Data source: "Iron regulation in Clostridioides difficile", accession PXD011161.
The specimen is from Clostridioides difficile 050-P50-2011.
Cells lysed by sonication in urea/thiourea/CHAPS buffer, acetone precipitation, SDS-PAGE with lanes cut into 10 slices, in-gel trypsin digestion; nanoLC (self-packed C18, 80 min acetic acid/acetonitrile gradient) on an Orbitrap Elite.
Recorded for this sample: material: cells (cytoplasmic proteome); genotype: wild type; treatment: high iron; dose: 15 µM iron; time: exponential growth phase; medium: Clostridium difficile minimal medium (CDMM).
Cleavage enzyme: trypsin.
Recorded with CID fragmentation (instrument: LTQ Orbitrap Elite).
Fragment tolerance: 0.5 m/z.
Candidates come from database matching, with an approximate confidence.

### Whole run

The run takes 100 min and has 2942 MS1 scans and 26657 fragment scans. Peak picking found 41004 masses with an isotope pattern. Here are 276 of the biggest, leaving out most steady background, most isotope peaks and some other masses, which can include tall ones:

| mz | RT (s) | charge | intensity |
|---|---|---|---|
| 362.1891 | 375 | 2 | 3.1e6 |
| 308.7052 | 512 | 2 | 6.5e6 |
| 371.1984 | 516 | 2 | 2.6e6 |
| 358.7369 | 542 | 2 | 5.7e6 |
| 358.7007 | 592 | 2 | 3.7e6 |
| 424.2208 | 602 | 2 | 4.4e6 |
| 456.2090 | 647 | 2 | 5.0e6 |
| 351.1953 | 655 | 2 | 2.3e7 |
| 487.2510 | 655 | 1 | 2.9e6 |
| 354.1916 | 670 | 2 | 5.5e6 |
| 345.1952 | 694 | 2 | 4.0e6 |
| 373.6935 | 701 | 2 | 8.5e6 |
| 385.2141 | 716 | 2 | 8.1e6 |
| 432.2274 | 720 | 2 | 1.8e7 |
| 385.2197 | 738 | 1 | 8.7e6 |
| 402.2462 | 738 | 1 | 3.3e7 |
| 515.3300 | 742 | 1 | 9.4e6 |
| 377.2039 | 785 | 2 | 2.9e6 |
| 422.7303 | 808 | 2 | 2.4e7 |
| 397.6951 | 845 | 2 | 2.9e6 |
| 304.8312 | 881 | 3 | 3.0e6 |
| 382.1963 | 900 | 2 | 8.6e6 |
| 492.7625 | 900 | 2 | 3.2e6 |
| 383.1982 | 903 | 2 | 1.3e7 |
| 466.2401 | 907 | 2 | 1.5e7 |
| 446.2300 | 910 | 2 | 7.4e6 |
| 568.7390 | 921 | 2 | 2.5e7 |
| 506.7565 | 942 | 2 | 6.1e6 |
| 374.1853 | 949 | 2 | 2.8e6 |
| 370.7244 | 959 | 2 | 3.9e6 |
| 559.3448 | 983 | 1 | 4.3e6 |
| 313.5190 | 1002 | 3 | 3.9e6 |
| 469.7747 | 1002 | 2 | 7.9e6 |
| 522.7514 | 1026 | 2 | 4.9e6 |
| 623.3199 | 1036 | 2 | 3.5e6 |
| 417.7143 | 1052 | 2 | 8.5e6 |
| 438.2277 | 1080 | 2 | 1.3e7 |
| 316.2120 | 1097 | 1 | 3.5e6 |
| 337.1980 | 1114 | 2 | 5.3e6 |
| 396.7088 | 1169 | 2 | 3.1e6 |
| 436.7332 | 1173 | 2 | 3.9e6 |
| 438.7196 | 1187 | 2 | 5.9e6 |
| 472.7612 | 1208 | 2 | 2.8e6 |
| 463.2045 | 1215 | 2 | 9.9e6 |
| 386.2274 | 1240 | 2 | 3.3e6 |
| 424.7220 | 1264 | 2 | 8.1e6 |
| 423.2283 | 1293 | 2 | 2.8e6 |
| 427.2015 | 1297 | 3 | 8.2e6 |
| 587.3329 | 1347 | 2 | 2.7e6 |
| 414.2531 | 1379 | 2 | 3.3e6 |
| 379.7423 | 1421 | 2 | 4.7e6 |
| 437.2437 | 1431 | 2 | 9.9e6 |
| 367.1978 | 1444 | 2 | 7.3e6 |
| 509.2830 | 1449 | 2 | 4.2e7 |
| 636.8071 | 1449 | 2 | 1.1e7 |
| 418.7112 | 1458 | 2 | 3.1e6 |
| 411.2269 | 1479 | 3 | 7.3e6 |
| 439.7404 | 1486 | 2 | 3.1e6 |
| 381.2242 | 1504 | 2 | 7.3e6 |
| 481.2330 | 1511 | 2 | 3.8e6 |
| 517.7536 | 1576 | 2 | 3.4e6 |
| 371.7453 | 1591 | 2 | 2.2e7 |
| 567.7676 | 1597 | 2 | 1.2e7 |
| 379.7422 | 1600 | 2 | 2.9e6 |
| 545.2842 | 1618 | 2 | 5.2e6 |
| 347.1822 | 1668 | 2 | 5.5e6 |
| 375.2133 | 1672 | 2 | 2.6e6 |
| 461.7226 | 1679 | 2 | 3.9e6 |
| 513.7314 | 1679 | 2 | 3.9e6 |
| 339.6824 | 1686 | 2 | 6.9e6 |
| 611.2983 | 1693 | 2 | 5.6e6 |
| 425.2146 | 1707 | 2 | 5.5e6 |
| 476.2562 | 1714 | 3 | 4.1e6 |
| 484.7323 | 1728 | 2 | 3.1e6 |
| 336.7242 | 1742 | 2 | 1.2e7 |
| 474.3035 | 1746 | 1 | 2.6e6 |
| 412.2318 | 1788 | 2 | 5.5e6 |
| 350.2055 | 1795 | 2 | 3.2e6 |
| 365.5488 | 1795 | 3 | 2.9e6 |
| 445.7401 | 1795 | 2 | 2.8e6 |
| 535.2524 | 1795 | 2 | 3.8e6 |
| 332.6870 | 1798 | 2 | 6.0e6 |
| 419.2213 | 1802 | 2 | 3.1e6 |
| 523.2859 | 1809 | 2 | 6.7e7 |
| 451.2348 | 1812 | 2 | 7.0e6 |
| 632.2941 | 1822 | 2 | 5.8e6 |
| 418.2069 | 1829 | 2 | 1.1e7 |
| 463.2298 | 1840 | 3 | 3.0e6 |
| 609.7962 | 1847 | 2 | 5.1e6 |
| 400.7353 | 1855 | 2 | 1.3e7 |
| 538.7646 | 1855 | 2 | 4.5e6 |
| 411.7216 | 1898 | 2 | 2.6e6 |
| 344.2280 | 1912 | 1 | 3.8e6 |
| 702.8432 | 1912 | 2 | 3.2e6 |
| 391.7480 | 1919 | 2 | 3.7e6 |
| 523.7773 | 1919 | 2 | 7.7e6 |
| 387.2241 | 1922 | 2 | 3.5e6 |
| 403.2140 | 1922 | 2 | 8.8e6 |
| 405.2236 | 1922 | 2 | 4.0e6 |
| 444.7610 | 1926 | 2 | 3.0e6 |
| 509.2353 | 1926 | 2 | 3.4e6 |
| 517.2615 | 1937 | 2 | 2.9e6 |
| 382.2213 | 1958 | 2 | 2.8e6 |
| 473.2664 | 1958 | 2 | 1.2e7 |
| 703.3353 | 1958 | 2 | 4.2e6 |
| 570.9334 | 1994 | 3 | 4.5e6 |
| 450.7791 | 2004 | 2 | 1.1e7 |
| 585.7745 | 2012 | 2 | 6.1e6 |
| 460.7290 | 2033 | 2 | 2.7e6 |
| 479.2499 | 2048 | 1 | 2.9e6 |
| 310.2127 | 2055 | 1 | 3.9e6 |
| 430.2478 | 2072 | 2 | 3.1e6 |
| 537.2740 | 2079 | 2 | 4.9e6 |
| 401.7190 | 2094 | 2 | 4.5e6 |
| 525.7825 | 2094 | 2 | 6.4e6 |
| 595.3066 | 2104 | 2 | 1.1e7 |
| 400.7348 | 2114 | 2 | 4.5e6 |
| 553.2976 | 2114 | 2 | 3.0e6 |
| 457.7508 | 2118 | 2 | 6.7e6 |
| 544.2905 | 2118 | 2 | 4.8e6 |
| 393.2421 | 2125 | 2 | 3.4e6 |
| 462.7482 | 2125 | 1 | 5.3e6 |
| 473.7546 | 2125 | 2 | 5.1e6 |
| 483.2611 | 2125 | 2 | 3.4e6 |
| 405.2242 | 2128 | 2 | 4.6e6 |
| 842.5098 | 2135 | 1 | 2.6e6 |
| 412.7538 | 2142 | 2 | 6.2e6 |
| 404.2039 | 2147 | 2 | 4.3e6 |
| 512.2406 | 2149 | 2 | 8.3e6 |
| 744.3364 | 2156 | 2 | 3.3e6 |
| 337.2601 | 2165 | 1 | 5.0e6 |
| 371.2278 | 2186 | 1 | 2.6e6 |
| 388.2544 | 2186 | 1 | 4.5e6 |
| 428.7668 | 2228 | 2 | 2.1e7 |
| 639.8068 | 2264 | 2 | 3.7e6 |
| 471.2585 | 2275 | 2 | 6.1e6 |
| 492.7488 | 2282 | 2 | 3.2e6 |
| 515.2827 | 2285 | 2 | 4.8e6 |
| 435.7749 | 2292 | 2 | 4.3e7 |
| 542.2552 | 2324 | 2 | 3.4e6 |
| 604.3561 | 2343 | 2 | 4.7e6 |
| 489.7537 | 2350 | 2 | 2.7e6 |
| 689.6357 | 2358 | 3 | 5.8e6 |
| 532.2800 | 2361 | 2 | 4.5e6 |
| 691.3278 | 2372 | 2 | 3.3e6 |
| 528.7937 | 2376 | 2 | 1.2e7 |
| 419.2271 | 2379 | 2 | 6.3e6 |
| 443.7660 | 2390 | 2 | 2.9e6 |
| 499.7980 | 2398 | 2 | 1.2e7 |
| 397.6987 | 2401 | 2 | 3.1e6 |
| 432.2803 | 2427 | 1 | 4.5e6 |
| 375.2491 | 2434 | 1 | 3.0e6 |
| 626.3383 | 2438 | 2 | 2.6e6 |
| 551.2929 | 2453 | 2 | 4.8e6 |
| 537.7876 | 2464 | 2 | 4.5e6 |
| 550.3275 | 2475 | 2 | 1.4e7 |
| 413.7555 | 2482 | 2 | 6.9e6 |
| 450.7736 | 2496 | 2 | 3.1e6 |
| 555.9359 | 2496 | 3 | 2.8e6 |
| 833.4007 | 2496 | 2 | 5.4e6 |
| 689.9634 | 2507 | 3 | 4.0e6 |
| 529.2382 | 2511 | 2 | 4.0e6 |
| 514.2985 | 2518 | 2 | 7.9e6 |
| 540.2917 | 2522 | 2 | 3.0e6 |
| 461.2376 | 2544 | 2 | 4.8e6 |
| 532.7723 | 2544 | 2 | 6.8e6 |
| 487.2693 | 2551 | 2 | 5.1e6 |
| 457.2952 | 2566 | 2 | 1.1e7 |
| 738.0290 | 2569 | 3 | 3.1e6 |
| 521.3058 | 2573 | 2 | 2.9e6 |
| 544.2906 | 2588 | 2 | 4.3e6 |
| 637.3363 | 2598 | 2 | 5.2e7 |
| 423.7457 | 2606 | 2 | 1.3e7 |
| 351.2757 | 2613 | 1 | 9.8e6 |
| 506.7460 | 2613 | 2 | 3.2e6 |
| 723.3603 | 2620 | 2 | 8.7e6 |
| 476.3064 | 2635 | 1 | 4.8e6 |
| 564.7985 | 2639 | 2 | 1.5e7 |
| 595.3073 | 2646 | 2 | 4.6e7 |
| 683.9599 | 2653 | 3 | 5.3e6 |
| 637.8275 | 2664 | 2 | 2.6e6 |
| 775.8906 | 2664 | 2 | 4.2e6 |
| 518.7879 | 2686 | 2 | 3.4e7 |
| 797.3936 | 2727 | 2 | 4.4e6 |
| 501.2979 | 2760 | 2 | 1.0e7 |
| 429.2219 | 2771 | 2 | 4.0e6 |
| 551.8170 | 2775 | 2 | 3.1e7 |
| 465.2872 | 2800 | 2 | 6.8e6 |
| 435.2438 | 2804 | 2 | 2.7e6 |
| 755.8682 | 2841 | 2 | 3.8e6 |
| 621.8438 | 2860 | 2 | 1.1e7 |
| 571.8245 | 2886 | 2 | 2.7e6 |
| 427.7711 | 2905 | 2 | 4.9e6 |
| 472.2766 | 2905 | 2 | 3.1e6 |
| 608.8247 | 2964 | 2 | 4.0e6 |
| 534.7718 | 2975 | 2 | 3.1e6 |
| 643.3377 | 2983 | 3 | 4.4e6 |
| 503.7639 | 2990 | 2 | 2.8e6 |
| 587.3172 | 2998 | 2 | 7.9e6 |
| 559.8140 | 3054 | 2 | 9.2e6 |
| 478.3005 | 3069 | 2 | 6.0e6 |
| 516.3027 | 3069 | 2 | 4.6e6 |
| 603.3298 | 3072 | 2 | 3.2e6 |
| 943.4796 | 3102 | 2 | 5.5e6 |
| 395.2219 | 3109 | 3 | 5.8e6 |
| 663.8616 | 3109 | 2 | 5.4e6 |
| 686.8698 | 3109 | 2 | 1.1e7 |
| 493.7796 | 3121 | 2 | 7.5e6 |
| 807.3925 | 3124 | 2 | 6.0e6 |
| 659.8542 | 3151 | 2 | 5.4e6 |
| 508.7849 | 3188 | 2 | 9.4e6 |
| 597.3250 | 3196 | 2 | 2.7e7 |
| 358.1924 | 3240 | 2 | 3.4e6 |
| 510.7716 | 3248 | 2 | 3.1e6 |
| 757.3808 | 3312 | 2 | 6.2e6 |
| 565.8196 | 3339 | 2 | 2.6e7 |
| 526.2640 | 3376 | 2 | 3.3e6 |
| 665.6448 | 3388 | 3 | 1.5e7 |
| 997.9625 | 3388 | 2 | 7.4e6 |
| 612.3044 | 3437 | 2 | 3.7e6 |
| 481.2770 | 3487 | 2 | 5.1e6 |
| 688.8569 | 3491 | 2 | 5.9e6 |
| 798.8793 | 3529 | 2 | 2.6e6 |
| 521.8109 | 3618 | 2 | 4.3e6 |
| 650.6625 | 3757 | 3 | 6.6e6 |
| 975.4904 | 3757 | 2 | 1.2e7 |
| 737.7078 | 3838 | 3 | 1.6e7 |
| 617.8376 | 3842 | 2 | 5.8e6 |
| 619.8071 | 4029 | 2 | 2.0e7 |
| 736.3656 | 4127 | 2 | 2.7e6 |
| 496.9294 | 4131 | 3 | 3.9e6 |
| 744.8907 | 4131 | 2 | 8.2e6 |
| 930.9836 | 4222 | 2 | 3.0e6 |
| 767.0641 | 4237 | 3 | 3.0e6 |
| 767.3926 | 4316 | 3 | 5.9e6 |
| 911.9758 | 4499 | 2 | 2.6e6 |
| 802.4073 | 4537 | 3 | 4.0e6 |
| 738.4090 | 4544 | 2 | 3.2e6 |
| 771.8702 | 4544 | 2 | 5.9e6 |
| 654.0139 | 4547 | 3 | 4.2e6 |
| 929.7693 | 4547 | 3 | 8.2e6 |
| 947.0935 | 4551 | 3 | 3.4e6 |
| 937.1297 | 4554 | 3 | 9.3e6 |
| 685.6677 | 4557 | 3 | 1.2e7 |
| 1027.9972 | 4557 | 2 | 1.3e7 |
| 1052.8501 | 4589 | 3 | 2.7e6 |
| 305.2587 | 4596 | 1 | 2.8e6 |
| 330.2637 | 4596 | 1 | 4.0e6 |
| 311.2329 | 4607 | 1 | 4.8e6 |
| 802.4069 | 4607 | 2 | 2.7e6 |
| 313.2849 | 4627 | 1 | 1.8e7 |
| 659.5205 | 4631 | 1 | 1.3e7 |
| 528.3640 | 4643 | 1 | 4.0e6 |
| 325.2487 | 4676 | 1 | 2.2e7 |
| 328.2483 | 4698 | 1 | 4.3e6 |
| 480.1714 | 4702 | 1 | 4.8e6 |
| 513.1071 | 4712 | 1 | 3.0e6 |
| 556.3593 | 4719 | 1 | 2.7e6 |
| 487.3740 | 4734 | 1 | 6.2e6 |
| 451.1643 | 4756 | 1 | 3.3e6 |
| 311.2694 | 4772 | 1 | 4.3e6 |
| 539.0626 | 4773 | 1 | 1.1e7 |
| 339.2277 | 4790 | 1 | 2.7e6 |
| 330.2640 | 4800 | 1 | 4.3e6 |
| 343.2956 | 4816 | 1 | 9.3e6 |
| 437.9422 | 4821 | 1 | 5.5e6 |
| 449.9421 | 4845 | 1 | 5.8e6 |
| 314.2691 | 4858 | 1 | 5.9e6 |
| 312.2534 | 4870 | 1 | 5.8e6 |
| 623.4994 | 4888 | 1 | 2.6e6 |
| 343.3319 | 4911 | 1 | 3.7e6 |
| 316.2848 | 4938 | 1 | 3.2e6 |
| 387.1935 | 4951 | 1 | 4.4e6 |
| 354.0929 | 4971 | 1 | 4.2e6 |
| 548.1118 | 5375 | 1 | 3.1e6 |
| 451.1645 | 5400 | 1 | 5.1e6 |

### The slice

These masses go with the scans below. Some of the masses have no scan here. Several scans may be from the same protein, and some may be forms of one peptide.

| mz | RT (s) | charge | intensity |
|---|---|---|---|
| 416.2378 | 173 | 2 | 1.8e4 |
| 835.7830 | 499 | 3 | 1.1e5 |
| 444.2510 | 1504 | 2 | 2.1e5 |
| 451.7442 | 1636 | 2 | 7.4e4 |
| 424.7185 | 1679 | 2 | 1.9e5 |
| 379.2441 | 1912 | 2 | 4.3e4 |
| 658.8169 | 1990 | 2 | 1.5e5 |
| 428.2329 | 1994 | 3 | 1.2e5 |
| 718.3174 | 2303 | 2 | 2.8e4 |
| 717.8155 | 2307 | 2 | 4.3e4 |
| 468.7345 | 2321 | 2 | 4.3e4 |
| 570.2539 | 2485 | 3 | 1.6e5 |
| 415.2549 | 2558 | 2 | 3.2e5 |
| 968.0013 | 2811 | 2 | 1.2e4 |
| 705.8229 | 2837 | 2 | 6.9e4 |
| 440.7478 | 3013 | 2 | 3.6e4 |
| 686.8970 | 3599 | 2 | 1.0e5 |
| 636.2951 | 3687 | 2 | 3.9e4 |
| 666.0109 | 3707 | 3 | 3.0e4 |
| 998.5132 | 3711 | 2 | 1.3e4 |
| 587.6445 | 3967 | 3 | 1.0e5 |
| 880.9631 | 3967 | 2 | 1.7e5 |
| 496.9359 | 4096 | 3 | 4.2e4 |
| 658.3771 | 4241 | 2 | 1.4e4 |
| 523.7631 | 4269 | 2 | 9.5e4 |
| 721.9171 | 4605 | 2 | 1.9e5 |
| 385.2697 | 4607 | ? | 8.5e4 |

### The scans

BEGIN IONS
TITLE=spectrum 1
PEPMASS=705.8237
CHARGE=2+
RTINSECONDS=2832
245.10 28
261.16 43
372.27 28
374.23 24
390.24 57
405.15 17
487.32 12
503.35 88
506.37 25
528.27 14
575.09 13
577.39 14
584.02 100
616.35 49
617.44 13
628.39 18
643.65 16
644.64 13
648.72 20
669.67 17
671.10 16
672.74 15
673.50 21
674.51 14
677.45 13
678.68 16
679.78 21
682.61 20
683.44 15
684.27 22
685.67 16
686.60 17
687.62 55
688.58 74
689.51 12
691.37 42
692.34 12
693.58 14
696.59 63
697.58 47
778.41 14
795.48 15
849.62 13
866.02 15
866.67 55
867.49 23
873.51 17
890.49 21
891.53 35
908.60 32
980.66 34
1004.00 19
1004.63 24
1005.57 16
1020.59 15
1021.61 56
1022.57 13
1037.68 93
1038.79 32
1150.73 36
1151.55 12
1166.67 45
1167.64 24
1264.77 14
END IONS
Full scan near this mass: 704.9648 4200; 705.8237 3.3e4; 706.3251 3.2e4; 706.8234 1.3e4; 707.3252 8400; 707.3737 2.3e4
Assignments:
m/z 261.16: y2 +NK
m/z 390.24: y3 +E
m/z 503.35: y4 +L
m/z 616.35: y5 +L
m/z 866.67: y7 +YS
m/z 980.66: y8 +N
m/z 1037.68: y9 +G
m/z 1166.67: y10 +E
m/z 584.02: y10++
m/z 648.72: y11++ +E
m/z 245.10: b2 +DE
m/z 374.23: b3 +E
m/z 795.48: b7
m/z 908.60: b8 +L
m/z 1021.61: b9 +L
m/z 1150.73: b10 +E
m/z 1264.77: b11 +N
m/z 372.27: y3-H2O
m/z 849.62: y7-NH3
m/z 1020.59: y9-NH3
m/z 528.27: b5-NH3
m/z 778.41: b7-NH3
m/z 890.49: b8-H2O
m/z 1004.63: b9-NH3
m/z 696.59: precursor-H2O++
m/z 617.44: y5 isotope
m/z 867.49: y7 isotope
m/z 1005.57: b9-NH3 isotope
m/z 1022.57: b9 isotope
m/z 1038.79: y9 isotope
m/z 1151.55: b10 isotope
m/z 1167.64: y10 isotope
Ranked matches:
1. DEEGNYSLLENK (99%)
Protein: Alanine--tRNA ligase (alaS, Q18BE7)

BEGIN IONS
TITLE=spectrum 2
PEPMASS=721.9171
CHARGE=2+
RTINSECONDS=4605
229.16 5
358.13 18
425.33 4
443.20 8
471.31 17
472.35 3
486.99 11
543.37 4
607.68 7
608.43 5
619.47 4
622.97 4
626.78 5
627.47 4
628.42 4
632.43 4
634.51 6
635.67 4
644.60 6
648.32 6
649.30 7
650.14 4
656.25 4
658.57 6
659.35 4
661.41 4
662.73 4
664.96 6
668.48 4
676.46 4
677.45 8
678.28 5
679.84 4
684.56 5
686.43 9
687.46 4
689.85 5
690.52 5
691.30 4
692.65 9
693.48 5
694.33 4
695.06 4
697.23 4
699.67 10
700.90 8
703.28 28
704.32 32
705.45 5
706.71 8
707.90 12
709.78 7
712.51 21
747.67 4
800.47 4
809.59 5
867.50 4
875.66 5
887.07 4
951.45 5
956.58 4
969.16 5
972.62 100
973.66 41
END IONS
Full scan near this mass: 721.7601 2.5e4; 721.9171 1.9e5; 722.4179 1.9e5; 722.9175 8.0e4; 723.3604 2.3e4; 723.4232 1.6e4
Assignments:
m/z 634.51: y5
m/z 875.66: y7 +QL
m/z 972.62: y8 +P
m/z 486.99: y8++
m/z 229.16: b2 +ID
m/z 358.13: b3 +E
m/z 471.31: b4 +I
m/z 809.59: b7 +PQL
m/z 956.58: b8 +F
m/z 443.20: a4
m/z 472.35: b4 isotope
m/z 973.66: y8 isotope
Ranked matches:
1. IDEIPQLFNILK (99%)
Protein: Colanic biosynthesis UDP-glucose lipid carrier transferase (wcaJ, A0A031WGC2)

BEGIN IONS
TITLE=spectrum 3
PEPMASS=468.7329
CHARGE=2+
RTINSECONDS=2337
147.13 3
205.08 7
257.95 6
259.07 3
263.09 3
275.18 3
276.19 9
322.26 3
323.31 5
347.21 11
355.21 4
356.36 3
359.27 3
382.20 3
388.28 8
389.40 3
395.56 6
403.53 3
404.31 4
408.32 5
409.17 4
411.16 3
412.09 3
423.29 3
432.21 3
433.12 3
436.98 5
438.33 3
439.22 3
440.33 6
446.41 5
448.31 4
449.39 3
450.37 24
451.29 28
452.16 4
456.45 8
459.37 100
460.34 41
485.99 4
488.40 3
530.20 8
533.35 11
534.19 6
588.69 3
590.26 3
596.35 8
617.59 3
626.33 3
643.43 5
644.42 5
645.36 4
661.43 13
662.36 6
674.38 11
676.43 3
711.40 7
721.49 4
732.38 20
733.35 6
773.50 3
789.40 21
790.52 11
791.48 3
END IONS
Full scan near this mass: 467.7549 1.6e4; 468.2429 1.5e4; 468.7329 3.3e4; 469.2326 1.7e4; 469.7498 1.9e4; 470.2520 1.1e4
Assignments:
m/z 147.13: y1 +K
m/z 347.21: y3 +AE
m/z 533.35: y4 +W
m/z 732.38: y6 +AQ
m/z 789.40: y7 +G
m/z 205.08: b2 +FG
m/z 404.31: b4 +AQ
m/z 590.26: b5 +W
m/z 276.19: b3 or y2
m/z 661.43: y5 or b6
m/z 459.37: precursor-H2O++
m/z 733.35: y6 isotope
m/z 790.52: y7 isotope
Ranked matches:
1. FGAQWAEK (99%)
Protein: Colanic biosynthesis UDP-glucose lipid carrier transferase (wcaJ, A0A031WGC2)

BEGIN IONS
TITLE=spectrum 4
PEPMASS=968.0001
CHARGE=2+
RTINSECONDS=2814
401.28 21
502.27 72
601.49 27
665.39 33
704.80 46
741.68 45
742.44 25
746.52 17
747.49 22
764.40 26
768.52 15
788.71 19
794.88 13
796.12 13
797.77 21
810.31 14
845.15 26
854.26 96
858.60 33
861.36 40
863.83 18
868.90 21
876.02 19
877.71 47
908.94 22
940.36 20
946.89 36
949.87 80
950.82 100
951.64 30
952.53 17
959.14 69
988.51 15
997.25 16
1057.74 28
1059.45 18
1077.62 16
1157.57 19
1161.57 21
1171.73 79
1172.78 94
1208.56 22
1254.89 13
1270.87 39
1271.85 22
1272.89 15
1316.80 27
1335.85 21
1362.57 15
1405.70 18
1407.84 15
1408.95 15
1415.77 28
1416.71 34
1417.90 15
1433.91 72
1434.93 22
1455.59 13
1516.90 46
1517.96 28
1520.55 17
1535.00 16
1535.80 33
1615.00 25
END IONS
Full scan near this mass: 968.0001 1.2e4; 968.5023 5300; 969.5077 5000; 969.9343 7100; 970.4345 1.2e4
Assignments:
m/z 401.28: y3 +PER
m/z 502.27: y4 +T
m/z 601.49: y5 +V
m/z 858.60: y8 +GSL
m/z 1057.74: y10 +QA
m/z 1171.73: y11 +N
m/z 1270.87: y12 +V
m/z 1407.84: y13 +H
m/z 704.80: y13++
m/z 797.77: y15++ +GE
m/z 854.26: y16++ +L
m/z 665.39: b6
m/z 764.40: b7 +V
m/z 1077.62: b10 +NQA
m/z 1433.91: b14
m/z 1535.00: b15 +T
m/z 788.71: y15-H2O++
m/z 746.52: b7-H2O
m/z 1316.80: b13-H2O
m/z 1415.77: b14-H2O
m/z 1516.90: b15-H2O
m/z 1615.00: b16-NH3
m/z 959.14: precursor-H2O++
m/z 1271.85: y12 isotope
m/z 1408.95: y13 isotope
m/z 1434.93: b14 isotope
m/z 1517.96: b15-H2O isotope
Ranked matches:
1. EVLGEHVNQAGSLVTPER (99%)
Protein: Alanine--tRNA ligase (alaS, Q18BE7)

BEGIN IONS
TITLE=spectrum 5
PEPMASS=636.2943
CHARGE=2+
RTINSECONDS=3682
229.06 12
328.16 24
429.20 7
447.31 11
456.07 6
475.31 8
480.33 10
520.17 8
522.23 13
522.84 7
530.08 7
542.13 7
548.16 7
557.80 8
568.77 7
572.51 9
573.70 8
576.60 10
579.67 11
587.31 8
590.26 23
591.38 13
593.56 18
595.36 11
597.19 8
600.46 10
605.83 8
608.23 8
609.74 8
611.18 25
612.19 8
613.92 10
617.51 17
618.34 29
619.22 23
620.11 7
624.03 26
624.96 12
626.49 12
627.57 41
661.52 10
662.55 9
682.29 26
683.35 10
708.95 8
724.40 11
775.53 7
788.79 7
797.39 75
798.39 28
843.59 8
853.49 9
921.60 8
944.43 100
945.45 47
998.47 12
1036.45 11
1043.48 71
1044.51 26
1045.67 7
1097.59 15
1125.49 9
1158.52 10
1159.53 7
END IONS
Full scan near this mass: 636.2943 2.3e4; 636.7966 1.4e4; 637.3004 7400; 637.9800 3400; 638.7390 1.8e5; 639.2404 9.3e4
Assignments:
m/z 480.33: y4
m/z 595.36: y5 +D
m/z 682.29: y6 +S
m/z 797.39: y7 +D
m/z 944.43: y8 +F
m/z 1043.48: y9 +V
m/z 522.23: y9++
m/z 1158.52: y10 +D
m/z 579.67: y10++
m/z 229.06: b2 +ID
m/z 328.16: b3 +V
m/z 475.31: b4 +F
m/z 590.26: b5 +D
m/z 1125.49: b10
m/z 447.31: a4
m/z 627.57: precursor-H2O++
m/z 683.35: y6 isotope
m/z 798.39: y7 isotope
m/z 945.45: y8 isotope
m/z 1044.51: y9 isotope
m/z 1159.53: y10 isotope
Ranked matches:
1. IDVFDSDEFGK (99%)
Protein: Polyamine aminopropyltransferase (speE, Q18A85)

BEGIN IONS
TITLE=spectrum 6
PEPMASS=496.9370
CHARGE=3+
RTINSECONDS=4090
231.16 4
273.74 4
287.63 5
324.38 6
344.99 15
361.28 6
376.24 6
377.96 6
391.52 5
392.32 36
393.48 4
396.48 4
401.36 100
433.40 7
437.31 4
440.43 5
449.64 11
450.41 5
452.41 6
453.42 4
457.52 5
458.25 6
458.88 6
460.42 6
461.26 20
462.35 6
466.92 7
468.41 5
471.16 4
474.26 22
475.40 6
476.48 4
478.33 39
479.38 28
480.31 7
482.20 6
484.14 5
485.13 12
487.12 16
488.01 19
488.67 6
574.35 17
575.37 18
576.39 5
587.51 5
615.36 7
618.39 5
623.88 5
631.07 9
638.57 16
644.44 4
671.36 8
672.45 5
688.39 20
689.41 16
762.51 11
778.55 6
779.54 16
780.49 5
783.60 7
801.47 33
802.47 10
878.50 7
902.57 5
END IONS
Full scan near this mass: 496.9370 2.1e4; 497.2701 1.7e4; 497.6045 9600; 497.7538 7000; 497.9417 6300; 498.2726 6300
Assignments:
m/z 361.28: y3 +TLK
m/z 460.42: y4 +V
m/z 575.37: y5 +D
m/z 801.47: y7 +PE
m/z 401.36: y7++
m/z 623.88: y11++
m/z 461.26: b4
m/z 574.35: b5 +L
m/z 344.99: b6++ +N
m/z 392.32: y7-H2O++
m/z 688.39: b6 or y12++
m/z 462.35: b4 isotope
m/z 576.39: y5 isotope
m/z 802.47: y7 isotope
Ranked matches:
1. IEAFLNPEDVTLK (99%)
Protein: Rod shape-determining protein MrdB (mrdB, A0AAX3GW13)

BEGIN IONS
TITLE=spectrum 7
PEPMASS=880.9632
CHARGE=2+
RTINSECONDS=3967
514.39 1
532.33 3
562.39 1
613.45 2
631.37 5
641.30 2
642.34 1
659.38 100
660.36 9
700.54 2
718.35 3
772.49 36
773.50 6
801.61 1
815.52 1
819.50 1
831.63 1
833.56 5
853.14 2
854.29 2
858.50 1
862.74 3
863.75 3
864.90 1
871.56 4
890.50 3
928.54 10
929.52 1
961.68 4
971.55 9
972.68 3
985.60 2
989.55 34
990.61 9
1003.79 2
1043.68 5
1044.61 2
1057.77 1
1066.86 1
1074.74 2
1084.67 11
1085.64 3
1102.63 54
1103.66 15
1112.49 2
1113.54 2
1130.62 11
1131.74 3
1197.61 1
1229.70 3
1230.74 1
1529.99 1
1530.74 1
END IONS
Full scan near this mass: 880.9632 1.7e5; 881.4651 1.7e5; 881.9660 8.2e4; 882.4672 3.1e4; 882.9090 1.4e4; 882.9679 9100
Assignments:
m/z 659.38: y6
m/z 772.49: y7 +L
m/z 871.56: y8 +V
m/z 928.54: y9 +G
m/z 1043.68: y10 +D
m/z 1130.62: y11 +S
m/z 1229.70: y12 +V
m/z 532.33: b5
m/z 631.37: b6 +V
m/z 718.35: b7 +S
m/z 833.56: b8 +D
m/z 890.50: b9 +G
m/z 989.55: b10 +V
m/z 1102.63: b11 +L
m/z 815.52: b8-H2O
m/z 971.55: b10-H2O
m/z 1084.67: b11-H2O
m/z 961.68: a10
m/z 660.36: y6 isotope
m/z 773.50: y7 isotope
m/z 929.52: y9 isotope
m/z 972.68: b10-H2O isotope
m/z 990.61: b10 isotope
m/z 1044.61: y10 isotope
m/z 1085.64: b11-H2O isotope
m/z 1103.66: b11 isotope
m/z 1131.74: y11 isotope
m/z 1230.74: y12 isotope
Ranked matches:
1. AVTFLVSDGVLPSNEGR (99%)
Protein: Alanine--tRNA ligase (alaS, Q18BE7)

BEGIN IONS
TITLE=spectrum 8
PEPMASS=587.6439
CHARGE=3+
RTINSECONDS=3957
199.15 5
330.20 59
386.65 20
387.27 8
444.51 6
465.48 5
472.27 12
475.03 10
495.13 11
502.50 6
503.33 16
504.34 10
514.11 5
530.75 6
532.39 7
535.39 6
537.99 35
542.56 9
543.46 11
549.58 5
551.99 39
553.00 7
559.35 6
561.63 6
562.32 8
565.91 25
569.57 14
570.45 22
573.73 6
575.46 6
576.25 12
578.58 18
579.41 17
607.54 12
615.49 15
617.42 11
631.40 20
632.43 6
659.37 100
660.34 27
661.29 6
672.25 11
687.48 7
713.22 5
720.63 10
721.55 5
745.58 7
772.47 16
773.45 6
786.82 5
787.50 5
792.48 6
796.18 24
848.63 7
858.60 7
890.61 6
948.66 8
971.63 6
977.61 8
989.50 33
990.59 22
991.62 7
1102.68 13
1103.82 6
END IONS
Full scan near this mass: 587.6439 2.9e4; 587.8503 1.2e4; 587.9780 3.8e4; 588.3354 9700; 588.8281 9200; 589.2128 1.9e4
Same neutral mass as scan 7, in a different charge state and at about the same time. Shared peaks include scan 7's b5, b6, b9, b10, b11, y6 and y7.
Assignments:
m/z 562.32: y5
m/z 659.37: y6 +P
m/z 330.20: y6++
m/z 772.47: y7 +L
m/z 565.91: y11++
m/z 615.49: y12++ +V
m/z 672.25: y13++ +L
m/z 745.58: y14++ +F
m/z 796.18: y15++ +T
m/z 532.39: b5
m/z 631.40: b6 +V
m/z 890.61: b9 +SDG
m/z 989.50: b10 +V
m/z 495.13: b10++
m/z 1102.68: b11 +L
m/z 551.99: b11++
m/z 971.63: b10-H2O
m/z 632.43: b6 isotope
m/z 660.34: y6 isotope
m/z 773.45: y7 isotope
m/z 990.59: b10 isotope
m/z 1103.82: b11 isotope
Ranked matches:
1. AVTFLVSDGVLPSNEGR (99%)
Protein: Alanine--tRNA ligase (alaS, Q18BE7)

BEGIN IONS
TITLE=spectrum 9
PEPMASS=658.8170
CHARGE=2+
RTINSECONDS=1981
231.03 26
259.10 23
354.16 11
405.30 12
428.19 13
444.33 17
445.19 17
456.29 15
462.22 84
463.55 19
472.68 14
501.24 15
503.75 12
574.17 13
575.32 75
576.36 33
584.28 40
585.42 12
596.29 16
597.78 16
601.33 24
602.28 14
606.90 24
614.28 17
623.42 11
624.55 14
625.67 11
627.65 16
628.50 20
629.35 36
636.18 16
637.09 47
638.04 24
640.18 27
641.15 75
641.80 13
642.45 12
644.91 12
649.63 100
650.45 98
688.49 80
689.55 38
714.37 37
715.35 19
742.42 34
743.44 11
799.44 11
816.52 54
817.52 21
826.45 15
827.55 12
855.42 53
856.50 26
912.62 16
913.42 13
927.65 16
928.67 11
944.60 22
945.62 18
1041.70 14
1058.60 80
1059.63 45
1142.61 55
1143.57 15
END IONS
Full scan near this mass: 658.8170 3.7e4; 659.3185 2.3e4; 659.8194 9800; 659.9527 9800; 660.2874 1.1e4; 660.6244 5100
Assignments: -
Ranked matches: none found

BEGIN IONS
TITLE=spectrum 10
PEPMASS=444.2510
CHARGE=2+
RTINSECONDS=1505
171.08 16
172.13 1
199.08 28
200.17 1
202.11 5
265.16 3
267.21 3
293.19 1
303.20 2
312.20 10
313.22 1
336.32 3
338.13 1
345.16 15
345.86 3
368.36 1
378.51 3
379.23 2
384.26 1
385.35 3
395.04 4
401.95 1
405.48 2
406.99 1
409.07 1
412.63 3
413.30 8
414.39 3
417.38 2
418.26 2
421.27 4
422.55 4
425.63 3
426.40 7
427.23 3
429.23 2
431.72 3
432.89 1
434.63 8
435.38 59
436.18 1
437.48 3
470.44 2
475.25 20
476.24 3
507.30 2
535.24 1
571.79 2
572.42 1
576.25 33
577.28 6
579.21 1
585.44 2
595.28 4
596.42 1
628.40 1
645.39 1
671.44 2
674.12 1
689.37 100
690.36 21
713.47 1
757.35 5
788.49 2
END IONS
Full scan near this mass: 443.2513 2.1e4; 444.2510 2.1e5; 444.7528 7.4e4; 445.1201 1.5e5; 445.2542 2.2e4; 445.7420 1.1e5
Assignments:
m/z 303.20: y3 +GAR
m/z 475.25: y5 +GD
m/z 576.25: y6 +T
m/z 689.37: y7 +L
m/z 345.16: y7++
m/z 199.08: b2 +VV
m/z 312.20: b3 +L
m/z 413.30: b4 +T
m/z 585.44: b6 +GD
m/z 171.08: a2
m/z 435.38: precursor-H2O++
m/z 414.39: b4 isotope
m/z 476.24: y5 isotope
m/z 577.28: y6 isotope
m/z 690.36: y7 isotope
Ranked matches:
1. VVLTGDGAR (99%)
Protein: Colanic biosynthesis UDP-glucose lipid carrier transferase (wcaJ, A0A031WGC2)

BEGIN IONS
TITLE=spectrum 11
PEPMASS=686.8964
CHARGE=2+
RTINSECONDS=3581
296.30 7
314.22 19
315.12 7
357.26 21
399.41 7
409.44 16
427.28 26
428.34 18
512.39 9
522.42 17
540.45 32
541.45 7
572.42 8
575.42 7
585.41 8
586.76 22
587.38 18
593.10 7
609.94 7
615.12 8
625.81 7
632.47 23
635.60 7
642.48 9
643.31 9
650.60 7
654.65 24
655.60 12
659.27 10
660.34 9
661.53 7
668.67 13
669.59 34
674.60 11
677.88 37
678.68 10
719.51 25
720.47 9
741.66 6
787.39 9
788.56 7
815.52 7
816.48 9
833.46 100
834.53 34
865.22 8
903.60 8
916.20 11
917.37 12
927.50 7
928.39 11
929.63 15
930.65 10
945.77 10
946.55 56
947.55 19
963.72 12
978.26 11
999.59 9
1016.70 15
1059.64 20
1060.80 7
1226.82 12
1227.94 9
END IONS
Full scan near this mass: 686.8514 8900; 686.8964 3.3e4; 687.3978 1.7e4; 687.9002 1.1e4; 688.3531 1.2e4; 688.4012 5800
Assignments:
m/z 357.26: y3 +PLK
m/z 428.34: y4 +A
m/z 575.42: y5 +M(ox)
m/z 632.47: y6 +G
m/z 719.51: y7 +S
m/z 833.46: y8 +N
m/z 946.55: y9 +I
m/z 1059.64: y10 +L
m/z 314.22: b3 +SLL
m/z 427.28: b4 +L
m/z 540.45: b5 +I
m/z 741.66: b7 +NS
m/z 1016.70: b10 +GM(ox)A
m/z 1226.82: b12 +PL
m/z 815.52: y8-H2O
m/z 816.48: y8-NH3
m/z 296.30: b3-H2O
m/z 522.42: b5-H2O
m/z 927.50: b9-H2O
m/z 999.59: b10-NH3
m/z 399.41: a4
m/z 512.39: a5
m/z 677.88: precursor-H2O++
m/z 541.45: b5 isotope
m/z 720.47: y7 isotope
m/z 834.53: y8 isotope
m/z 947.55: y9 isotope
m/z 1060.80: y10 isotope
m/z 1227.94: b12 isotope
Ranked matches:
1. SLLLINSGM(ox)APLK (99%)
Protein: Alanine--tRNA ligase (alaS, Q18BE7)

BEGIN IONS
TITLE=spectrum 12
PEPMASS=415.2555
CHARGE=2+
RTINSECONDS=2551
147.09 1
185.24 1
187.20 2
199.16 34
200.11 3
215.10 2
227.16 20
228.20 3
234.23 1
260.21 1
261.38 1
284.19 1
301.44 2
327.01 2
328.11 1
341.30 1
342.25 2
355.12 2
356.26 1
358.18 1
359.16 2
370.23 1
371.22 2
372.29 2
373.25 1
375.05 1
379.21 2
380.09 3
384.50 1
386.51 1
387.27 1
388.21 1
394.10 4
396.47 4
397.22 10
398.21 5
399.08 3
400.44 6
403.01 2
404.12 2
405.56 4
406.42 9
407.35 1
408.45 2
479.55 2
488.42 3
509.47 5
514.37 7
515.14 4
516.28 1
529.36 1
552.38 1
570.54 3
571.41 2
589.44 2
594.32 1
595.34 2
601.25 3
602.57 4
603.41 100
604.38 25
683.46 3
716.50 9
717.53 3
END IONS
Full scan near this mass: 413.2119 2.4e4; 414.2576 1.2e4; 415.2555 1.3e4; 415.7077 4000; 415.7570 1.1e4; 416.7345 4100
Assignments:
m/z 488.42: y4
m/z 603.41: y5 +D
m/z 716.50: y6 +I
m/z 227.16: b2 +LI
m/z 342.25: b3 +D
m/z 683.46: b6 +EVI
m/z 199.16: a2
m/z 406.42: precursor-H2O++
m/z 604.38: y5 isotope
m/z 717.53: y6 isotope
Ranked matches:
1. LIDEVIK (98%)
Protein: Alanine--tRNA ligase (alaS, Q18BE7)

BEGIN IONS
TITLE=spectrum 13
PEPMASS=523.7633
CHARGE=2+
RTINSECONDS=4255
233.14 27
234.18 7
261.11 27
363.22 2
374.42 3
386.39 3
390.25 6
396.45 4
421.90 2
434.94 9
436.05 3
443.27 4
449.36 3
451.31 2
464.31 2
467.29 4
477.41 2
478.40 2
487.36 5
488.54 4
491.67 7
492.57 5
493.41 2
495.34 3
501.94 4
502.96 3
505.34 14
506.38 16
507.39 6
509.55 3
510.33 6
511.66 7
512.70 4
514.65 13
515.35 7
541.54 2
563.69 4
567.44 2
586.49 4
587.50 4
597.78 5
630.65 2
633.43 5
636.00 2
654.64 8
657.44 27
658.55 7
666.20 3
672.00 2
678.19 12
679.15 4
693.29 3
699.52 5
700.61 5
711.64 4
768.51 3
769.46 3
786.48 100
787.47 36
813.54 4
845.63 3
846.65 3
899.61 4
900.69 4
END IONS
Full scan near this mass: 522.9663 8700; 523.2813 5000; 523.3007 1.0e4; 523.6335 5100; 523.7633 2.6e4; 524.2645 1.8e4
Assignments:
m/z 234.18: y2 +SK
m/z 363.22: y3 +E
m/z 510.33: y4 +F
m/z 657.44: y5 +F
m/z 786.48: y6 +E
m/z 261.11: b2 +FL
m/z 390.25: b3 +E
m/z 813.54: b6 +FFE
m/z 233.14: a2
m/z 514.65: precursor-H2O++
m/z 658.55: y5 isotope
m/z 787.47: y6 isotope
Ranked matches:
1. FLEFFESK (99%)
Protein: Alanine--tRNA ligase (alaS, Q18BE7)

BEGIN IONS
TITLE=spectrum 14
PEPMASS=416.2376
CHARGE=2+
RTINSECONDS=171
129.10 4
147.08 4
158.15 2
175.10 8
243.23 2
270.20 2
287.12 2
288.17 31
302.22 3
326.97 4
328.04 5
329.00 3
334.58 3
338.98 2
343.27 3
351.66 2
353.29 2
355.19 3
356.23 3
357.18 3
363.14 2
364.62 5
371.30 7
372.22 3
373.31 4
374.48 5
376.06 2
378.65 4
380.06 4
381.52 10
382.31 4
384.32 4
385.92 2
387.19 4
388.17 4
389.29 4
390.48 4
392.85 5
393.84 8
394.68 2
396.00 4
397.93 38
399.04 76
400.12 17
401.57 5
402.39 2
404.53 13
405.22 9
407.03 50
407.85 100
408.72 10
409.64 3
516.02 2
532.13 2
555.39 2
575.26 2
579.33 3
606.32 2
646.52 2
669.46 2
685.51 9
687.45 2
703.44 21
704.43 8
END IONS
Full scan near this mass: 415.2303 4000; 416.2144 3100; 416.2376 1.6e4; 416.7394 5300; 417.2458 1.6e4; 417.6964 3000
Assignments:
m/z 147.08: y1 +K
m/z 288.17: y5++
m/z 703.44: y7 +GA
m/z 371.30: b4
m/z 685.51: b7 +NSI
m/z 158.15: a2
m/z 407.03: precursor-H2O++
m/z 704.43: y7 isotope
Ranked matches:
1. KGANNSIK (95%)
Protein: Alanine--tRNA ligase (alaS, Q18BE7)

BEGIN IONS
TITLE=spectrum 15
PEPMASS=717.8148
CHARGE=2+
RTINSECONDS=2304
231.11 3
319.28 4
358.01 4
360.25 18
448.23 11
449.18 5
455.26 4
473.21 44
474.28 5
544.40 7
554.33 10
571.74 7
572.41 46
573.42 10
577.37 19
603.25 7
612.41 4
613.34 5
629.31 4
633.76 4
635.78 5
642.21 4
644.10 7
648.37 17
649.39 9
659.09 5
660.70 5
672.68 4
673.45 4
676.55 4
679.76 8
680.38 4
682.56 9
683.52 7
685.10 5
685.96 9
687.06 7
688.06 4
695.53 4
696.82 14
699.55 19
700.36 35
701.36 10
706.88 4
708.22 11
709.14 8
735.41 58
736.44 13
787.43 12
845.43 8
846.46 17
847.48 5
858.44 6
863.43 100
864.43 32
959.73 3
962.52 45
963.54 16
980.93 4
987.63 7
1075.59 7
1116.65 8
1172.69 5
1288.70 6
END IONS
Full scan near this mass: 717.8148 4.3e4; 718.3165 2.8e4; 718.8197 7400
Assignments:
m/z 319.28: y3 +GDK
m/z 448.23: y4 +E
m/z 577.37: y5 +E
m/z 648.37: y6 +A
m/z 735.41: y7 +S
m/z 863.43: y8 +Q
m/z 962.52: y9 +V
m/z 1075.59: y10 +L
m/z 231.11: b2 +DD
m/z 360.25: b3 +E
m/z 473.21: b4 +L
m/z 572.41: b5 +V
m/z 700.36: b6 +Q
m/z 787.43: b7 +S
m/z 858.44: b8 +A
m/z 987.63: b9 +E
m/z 1116.65: b10 +E
m/z 1288.70: b12 +GD
m/z 845.43: y8-H2O
m/z 846.46: y8-NH3
m/z 455.26: b4-H2O
m/z 554.33: b5-H2O
m/z 544.40: a5
m/z 449.18: y4 isotope
m/z 474.28: b4 isotope
m/z 573.42: b5 isotope
m/z 649.39: y6 isotope
m/z 701.36: b6 isotope
m/z 736.44: y7 isotope
m/z 847.48: y8-NH3 isotope
m/z 864.43: y8 isotope
m/z 963.54: y9 isotope
Ranked matches:
1. DDELVQSAEEGDK (99%)
Protein: Alanine--tRNA ligase (alaS, Q18BE7)

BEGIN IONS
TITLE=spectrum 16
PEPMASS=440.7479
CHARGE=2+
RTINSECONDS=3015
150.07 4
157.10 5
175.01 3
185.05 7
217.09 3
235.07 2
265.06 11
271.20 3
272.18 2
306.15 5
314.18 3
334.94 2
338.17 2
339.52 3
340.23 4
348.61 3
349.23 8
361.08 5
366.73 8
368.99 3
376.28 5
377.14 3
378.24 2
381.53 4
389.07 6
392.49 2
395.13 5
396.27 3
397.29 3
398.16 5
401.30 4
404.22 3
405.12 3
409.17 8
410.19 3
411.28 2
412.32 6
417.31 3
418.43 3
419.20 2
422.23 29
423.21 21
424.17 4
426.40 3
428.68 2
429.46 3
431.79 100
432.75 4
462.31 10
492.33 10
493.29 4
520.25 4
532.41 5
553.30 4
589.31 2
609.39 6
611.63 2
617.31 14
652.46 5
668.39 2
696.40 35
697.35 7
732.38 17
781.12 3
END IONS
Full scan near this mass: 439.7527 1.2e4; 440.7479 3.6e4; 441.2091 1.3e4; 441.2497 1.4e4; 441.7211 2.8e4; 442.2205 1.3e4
Assignments:
m/z 349.23: y3 +SSR
m/z 462.31: y4 +L
m/z 609.39: y5 +F
m/z 696.40: y6 +S
m/z 532.41: b5
m/z 401.30: b4-H2O
m/z 431.79: precursor-H2O++
m/z 697.35: y6 isotope
Ranked matches:
1. ALSFLSSR (99%)
Protein: Membrane protein (SAMEA1710456_03622, A0AAX3H751)

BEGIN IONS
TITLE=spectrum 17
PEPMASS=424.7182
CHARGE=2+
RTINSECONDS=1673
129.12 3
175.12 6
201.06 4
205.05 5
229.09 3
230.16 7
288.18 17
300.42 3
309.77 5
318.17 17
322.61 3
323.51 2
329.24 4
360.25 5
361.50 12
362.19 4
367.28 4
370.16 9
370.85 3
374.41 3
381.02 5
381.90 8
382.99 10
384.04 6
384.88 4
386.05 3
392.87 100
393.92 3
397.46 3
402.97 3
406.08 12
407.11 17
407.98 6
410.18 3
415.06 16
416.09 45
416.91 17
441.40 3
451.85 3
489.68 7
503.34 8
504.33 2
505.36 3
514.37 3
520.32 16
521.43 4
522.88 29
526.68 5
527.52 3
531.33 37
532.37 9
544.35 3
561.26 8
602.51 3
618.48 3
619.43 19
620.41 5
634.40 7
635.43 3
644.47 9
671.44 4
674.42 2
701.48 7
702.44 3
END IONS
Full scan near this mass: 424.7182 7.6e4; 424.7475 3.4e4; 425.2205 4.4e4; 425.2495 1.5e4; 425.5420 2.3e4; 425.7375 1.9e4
Assignments:
m/z 175.12: y1 +R
m/z 288.18: y2 +I
m/z 531.33: y4 +NE
m/z 644.47: y5 +L
m/z 701.48: y6 +G
m/z 205.05: b2 +M(ox)G
m/z 318.17: b3 +L
m/z 561.26: b5 +NE
m/z 674.42: b6 +I
m/z 416.09: precursor-H2O++
m/z 532.37: y4 isotope
m/z 702.44: y6 isotope
Ranked matches:
1. M(ox)GLNEIR (99%)
Protein: Alanine--tRNA ligase (alaS, Q18BE7)

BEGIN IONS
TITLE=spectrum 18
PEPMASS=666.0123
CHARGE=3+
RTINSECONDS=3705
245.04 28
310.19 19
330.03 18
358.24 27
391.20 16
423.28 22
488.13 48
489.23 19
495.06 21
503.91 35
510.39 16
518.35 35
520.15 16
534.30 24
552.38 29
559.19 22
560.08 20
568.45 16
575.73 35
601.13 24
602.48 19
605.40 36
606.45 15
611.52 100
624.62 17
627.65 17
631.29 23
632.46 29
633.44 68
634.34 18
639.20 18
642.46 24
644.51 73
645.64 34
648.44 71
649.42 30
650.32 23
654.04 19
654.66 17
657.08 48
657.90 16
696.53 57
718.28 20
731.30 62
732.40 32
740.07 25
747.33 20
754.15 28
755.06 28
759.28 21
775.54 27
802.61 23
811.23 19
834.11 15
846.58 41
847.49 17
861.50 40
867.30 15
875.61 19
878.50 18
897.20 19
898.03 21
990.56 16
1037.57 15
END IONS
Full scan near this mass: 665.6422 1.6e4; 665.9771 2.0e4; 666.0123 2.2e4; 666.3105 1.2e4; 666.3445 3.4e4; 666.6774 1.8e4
Assignments:
m/z 518.35: y6
m/z 605.40: y7 +S
m/z 775.54: y9 +IG
m/z 644.51: y14++
m/z 718.28: y15++ +M(ox)
m/z 1037.57: b9
m/z 575.73: b10++ +I
m/z 611.52: b11++ +A
m/z 696.53: b13++ +IG
m/z 740.07: b14++ +S
m/z 897.20: b18++
m/z 602.48: b11-H2O++
m/z 846.58: y10 or b17++
m/z 606.45: y7 isotope
Ranked matches:
1. GNYQVM(ox)QSLIAIGSGGVTGK (90%)
Protein: Rod shape-determining protein MrdB (mrdB, A0AAX3GW13)

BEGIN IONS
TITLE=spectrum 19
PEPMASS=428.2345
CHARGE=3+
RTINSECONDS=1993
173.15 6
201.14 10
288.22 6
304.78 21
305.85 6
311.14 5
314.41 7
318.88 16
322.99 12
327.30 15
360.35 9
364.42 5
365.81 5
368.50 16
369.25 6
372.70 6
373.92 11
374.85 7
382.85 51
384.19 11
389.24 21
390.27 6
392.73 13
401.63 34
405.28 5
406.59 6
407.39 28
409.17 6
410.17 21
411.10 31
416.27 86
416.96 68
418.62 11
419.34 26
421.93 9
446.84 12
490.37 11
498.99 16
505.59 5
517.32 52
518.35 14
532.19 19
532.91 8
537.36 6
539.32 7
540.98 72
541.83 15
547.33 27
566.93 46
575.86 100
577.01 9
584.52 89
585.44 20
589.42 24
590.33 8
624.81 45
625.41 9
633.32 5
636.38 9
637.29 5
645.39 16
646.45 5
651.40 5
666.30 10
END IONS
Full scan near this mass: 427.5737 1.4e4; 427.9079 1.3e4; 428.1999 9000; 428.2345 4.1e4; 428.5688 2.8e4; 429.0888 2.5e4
Assignments: -
Ranked matches: no peptide assigned

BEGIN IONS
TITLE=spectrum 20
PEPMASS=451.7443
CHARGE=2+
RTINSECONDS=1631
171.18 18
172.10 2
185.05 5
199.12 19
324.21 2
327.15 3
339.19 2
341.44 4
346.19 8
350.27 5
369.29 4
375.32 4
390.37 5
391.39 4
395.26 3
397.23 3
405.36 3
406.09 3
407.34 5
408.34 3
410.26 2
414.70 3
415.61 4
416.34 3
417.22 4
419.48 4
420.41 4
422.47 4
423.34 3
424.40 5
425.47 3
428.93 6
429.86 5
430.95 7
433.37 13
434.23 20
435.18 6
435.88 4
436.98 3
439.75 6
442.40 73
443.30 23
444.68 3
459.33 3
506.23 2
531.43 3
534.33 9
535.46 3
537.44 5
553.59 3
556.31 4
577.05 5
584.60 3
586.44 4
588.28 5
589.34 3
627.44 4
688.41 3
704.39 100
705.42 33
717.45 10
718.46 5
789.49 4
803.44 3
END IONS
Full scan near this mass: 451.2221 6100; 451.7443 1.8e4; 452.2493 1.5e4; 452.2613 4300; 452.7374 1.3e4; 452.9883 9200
Assignments:
m/z 405.36: y3 +EEK
m/z 534.33: y4 +E
m/z 704.39: y6 +GI
m/z 803.44: y7 +V
m/z 199.12: b2 +VV
m/z 369.29: b4 +GI
m/z 627.44: b6 +EE
m/z 171.18: a2
m/z 442.40: precursor-H2O++
m/z 535.46: y4 isotope
m/z 705.42: y6 isotope
Ranked matches:
1. VVGIEEEK (99%)
Protein: Alanine--tRNA ligase (alaS, Q18BE7)

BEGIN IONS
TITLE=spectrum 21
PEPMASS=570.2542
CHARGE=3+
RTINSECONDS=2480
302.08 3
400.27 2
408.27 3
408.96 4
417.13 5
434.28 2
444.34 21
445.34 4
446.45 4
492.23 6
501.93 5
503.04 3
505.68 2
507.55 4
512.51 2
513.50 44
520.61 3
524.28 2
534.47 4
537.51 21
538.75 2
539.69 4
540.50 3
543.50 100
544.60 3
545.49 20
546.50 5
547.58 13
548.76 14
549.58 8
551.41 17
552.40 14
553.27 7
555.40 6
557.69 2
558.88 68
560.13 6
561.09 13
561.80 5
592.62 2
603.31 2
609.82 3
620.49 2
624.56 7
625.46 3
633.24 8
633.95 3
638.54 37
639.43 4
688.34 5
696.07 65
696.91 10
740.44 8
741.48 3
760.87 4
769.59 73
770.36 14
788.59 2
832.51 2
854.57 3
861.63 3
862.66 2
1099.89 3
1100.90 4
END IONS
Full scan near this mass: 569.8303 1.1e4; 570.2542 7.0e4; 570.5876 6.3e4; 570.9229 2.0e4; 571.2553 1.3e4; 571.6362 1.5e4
Assignments:
m/z 444.34: y4
m/z 688.34: y6 +ED
m/z 408.96: y7++ +K
m/z 501.93: y8++ +W
m/z 545.49: y9++ +S
m/z 609.82: y10++ +E
m/z 638.54: y11++ +G
m/z 696.07: y12++ +D
m/z 769.59: y13++ +M(ox)
m/z 513.50: y13+++
m/z 551.41: y14+++ +N
m/z 434.28: b4
m/z 633.24: b11++
m/z 302.08: b3-NH3
m/z 417.13: b4-NH3
m/z 445.34: y4 isotope
Ranked matches:
1. GNM(ox)DGESWKEDPLSK (99%)
Protein: Alanine--tRNA ligase (alaS, Q18BE7)

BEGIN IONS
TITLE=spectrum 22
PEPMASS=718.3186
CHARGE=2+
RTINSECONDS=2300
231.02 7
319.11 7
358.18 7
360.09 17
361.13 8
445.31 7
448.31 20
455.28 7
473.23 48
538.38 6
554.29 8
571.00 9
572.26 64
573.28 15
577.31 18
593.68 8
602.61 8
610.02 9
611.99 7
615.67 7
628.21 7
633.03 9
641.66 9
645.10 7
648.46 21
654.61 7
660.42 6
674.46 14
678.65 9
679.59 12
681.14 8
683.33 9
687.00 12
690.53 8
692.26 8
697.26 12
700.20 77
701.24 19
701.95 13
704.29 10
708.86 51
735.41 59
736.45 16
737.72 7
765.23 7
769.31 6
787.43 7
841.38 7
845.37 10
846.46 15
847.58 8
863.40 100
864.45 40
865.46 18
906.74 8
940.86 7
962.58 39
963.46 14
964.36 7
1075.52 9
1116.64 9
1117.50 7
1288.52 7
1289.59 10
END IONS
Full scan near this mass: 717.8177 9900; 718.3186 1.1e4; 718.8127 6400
Assignments:
m/z 319.11: y3 +GDK
m/z 448.31: y4 +E
m/z 577.31: y5 +E
m/z 648.46: y6 +A
m/z 735.41: y7 +S
m/z 863.40: y8 +Q
m/z 962.58: y9 +V
m/z 1075.52: y10 +L
m/z 538.38: y10++
m/z 660.42: y12++ +DE
m/z 231.02: b2 +DD
m/z 360.09: b3 +E
m/z 473.23: b4 +L
m/z 572.26: b5 +V
m/z 700.20: b6 +Q
m/z 787.43: b7 +S
m/z 1116.64: b10 +AEE
m/z 1288.52: b12 +GD
m/z 845.37: y8-H2O
m/z 846.46: y8-NH3
m/z 455.28: b4-H2O
m/z 554.29: b5-H2O
m/z 683.33: b6-NH3
m/z 769.31: b7-H2O
m/z 841.38: b8-NH3
m/z 445.31: a4
m/z 708.86: precursor-H2O++
m/z 573.28: b5 isotope
m/z 701.24: b6 isotope
m/z 736.45: y7 isotope
m/z 847.58: y8-NH3 isotope
m/z 864.45: y8 isotope
m/z 963.46: y9 isotope
m/z 1117.50: b10 isotope
Ranked matches:
1. DDELVQSAEEGDK as its M+1 isotope (99%)
Protein: Alanine--tRNA ligase (alaS, Q18BE7)

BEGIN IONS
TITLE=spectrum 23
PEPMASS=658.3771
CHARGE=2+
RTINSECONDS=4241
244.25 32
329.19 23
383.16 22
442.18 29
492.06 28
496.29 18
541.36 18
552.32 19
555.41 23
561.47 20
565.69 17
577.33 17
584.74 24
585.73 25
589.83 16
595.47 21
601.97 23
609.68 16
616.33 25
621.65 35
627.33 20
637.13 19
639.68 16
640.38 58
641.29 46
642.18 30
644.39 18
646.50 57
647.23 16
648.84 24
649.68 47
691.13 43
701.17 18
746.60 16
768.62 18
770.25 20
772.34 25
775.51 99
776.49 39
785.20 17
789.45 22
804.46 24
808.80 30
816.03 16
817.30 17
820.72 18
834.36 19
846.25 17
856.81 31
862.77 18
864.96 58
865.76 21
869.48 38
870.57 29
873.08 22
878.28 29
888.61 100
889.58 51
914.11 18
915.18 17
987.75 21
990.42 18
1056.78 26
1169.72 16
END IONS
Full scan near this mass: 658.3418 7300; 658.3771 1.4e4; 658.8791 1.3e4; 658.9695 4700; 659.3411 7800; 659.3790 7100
Assignments:
m/z 775.51: y7
m/z 888.61: y8 +I
m/z 987.75: y9 +V
m/z 329.19: b3 +VN(deam)N
m/z 541.36: b5 +VI
m/z 1056.78: b10
m/z 1169.72: b11 +I
m/z 644.39: y6-H2O
m/z 649.68: precursor-H2O++
m/z 776.49: y7 isotope
m/z 889.58: y8 isotope
Ranked matches:
1. VN(deam)NVILSSLDIK (20%)
2. VNN(deam)VILSSLDIK (20%)
These differ only in where the modification sits.
Protein: Alanine--tRNA ligase (alaS, Q18BE7), if the peptide is right

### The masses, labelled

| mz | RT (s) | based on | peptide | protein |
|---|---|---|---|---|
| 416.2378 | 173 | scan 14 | KGANNSIK | alaS |
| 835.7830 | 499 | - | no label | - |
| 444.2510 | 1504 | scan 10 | VVLTGDGAR | wcaJ |
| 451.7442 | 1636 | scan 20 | VVGIEEEK | alaS |
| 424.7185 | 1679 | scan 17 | M(ox)GLNEIR | alaS |
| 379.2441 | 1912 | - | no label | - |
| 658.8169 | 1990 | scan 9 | no label | - |
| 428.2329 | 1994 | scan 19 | no label | - |
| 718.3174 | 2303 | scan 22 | DDELVQSAEEGDK as its M+1 isotope | alaS |
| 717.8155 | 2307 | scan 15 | DDELVQSAEEGDK | alaS |
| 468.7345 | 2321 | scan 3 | FGAQWAEK | wcaJ |
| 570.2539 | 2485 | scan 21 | GNM(ox)DGESWKEDPLSK | alaS |
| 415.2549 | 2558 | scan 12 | LIDEVIK | alaS |
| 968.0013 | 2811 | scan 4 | EVLGEHVNQAGSLVTPER | alaS |
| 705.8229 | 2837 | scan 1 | DEEGNYSLLENK | alaS |
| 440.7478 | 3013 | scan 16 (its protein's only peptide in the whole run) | ALSFLSSR | Membrane protein (A0AAX3H751) (rests on one peptide) |
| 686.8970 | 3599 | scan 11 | SLLLINSGM(ox)APLK | alaS |
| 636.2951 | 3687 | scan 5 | IDVFDSDEFGK | speE |
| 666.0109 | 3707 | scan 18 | GNYQVM(ox)QSLIAIGSGGVTGK | mrdB |
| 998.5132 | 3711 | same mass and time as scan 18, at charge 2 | GNYQVM(ox)QSLIAIGSGGVTGK | mrdB |
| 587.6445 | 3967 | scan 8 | AVTFLVSDGVLPSNEGR | alaS |
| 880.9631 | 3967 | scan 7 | AVTFLVSDGVLPSNEGR | alaS |
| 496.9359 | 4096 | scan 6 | IEAFLNPEDVTLK | mrdB |
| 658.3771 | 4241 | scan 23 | VN(deam)NVILSSLDIK (only a guess) | alaS, if the peptide is right |
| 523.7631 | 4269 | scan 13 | FLEFFESK | alaS |
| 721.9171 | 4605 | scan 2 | IDEIPQLFNILK | wcaJ |
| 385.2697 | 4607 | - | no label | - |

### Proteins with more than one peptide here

- Scans 1, 4, 7, 8, 11, 12, 13, 14, 15, 17, 20, 21 and 22: 11 peptides of Alanine--tRNA ligase (alaS, Q18BE7). These scans cover residues 4-10, 13-20, 37-49, 210-221, 282-298, 326-332, 351-358, 436-450, 477-489, 527-534 and 578-595 of its 879 residues. Scan 23 may belong here too.
- Scans 2, 3 and 10: 3 peptides of Colanic biosynthesis UDP-glucose lipid carrier transferase (wcaJ, A0A031WGC2). These scans cover residues 106-113, 130-141 and 220-228 of its 228 residues.
- Scans 6 and 18: 2 peptides of Rod shape-determining protein MrdB (mrdB, A0AAX3GW13). These scans cover residues 219-251 of its 376 residues.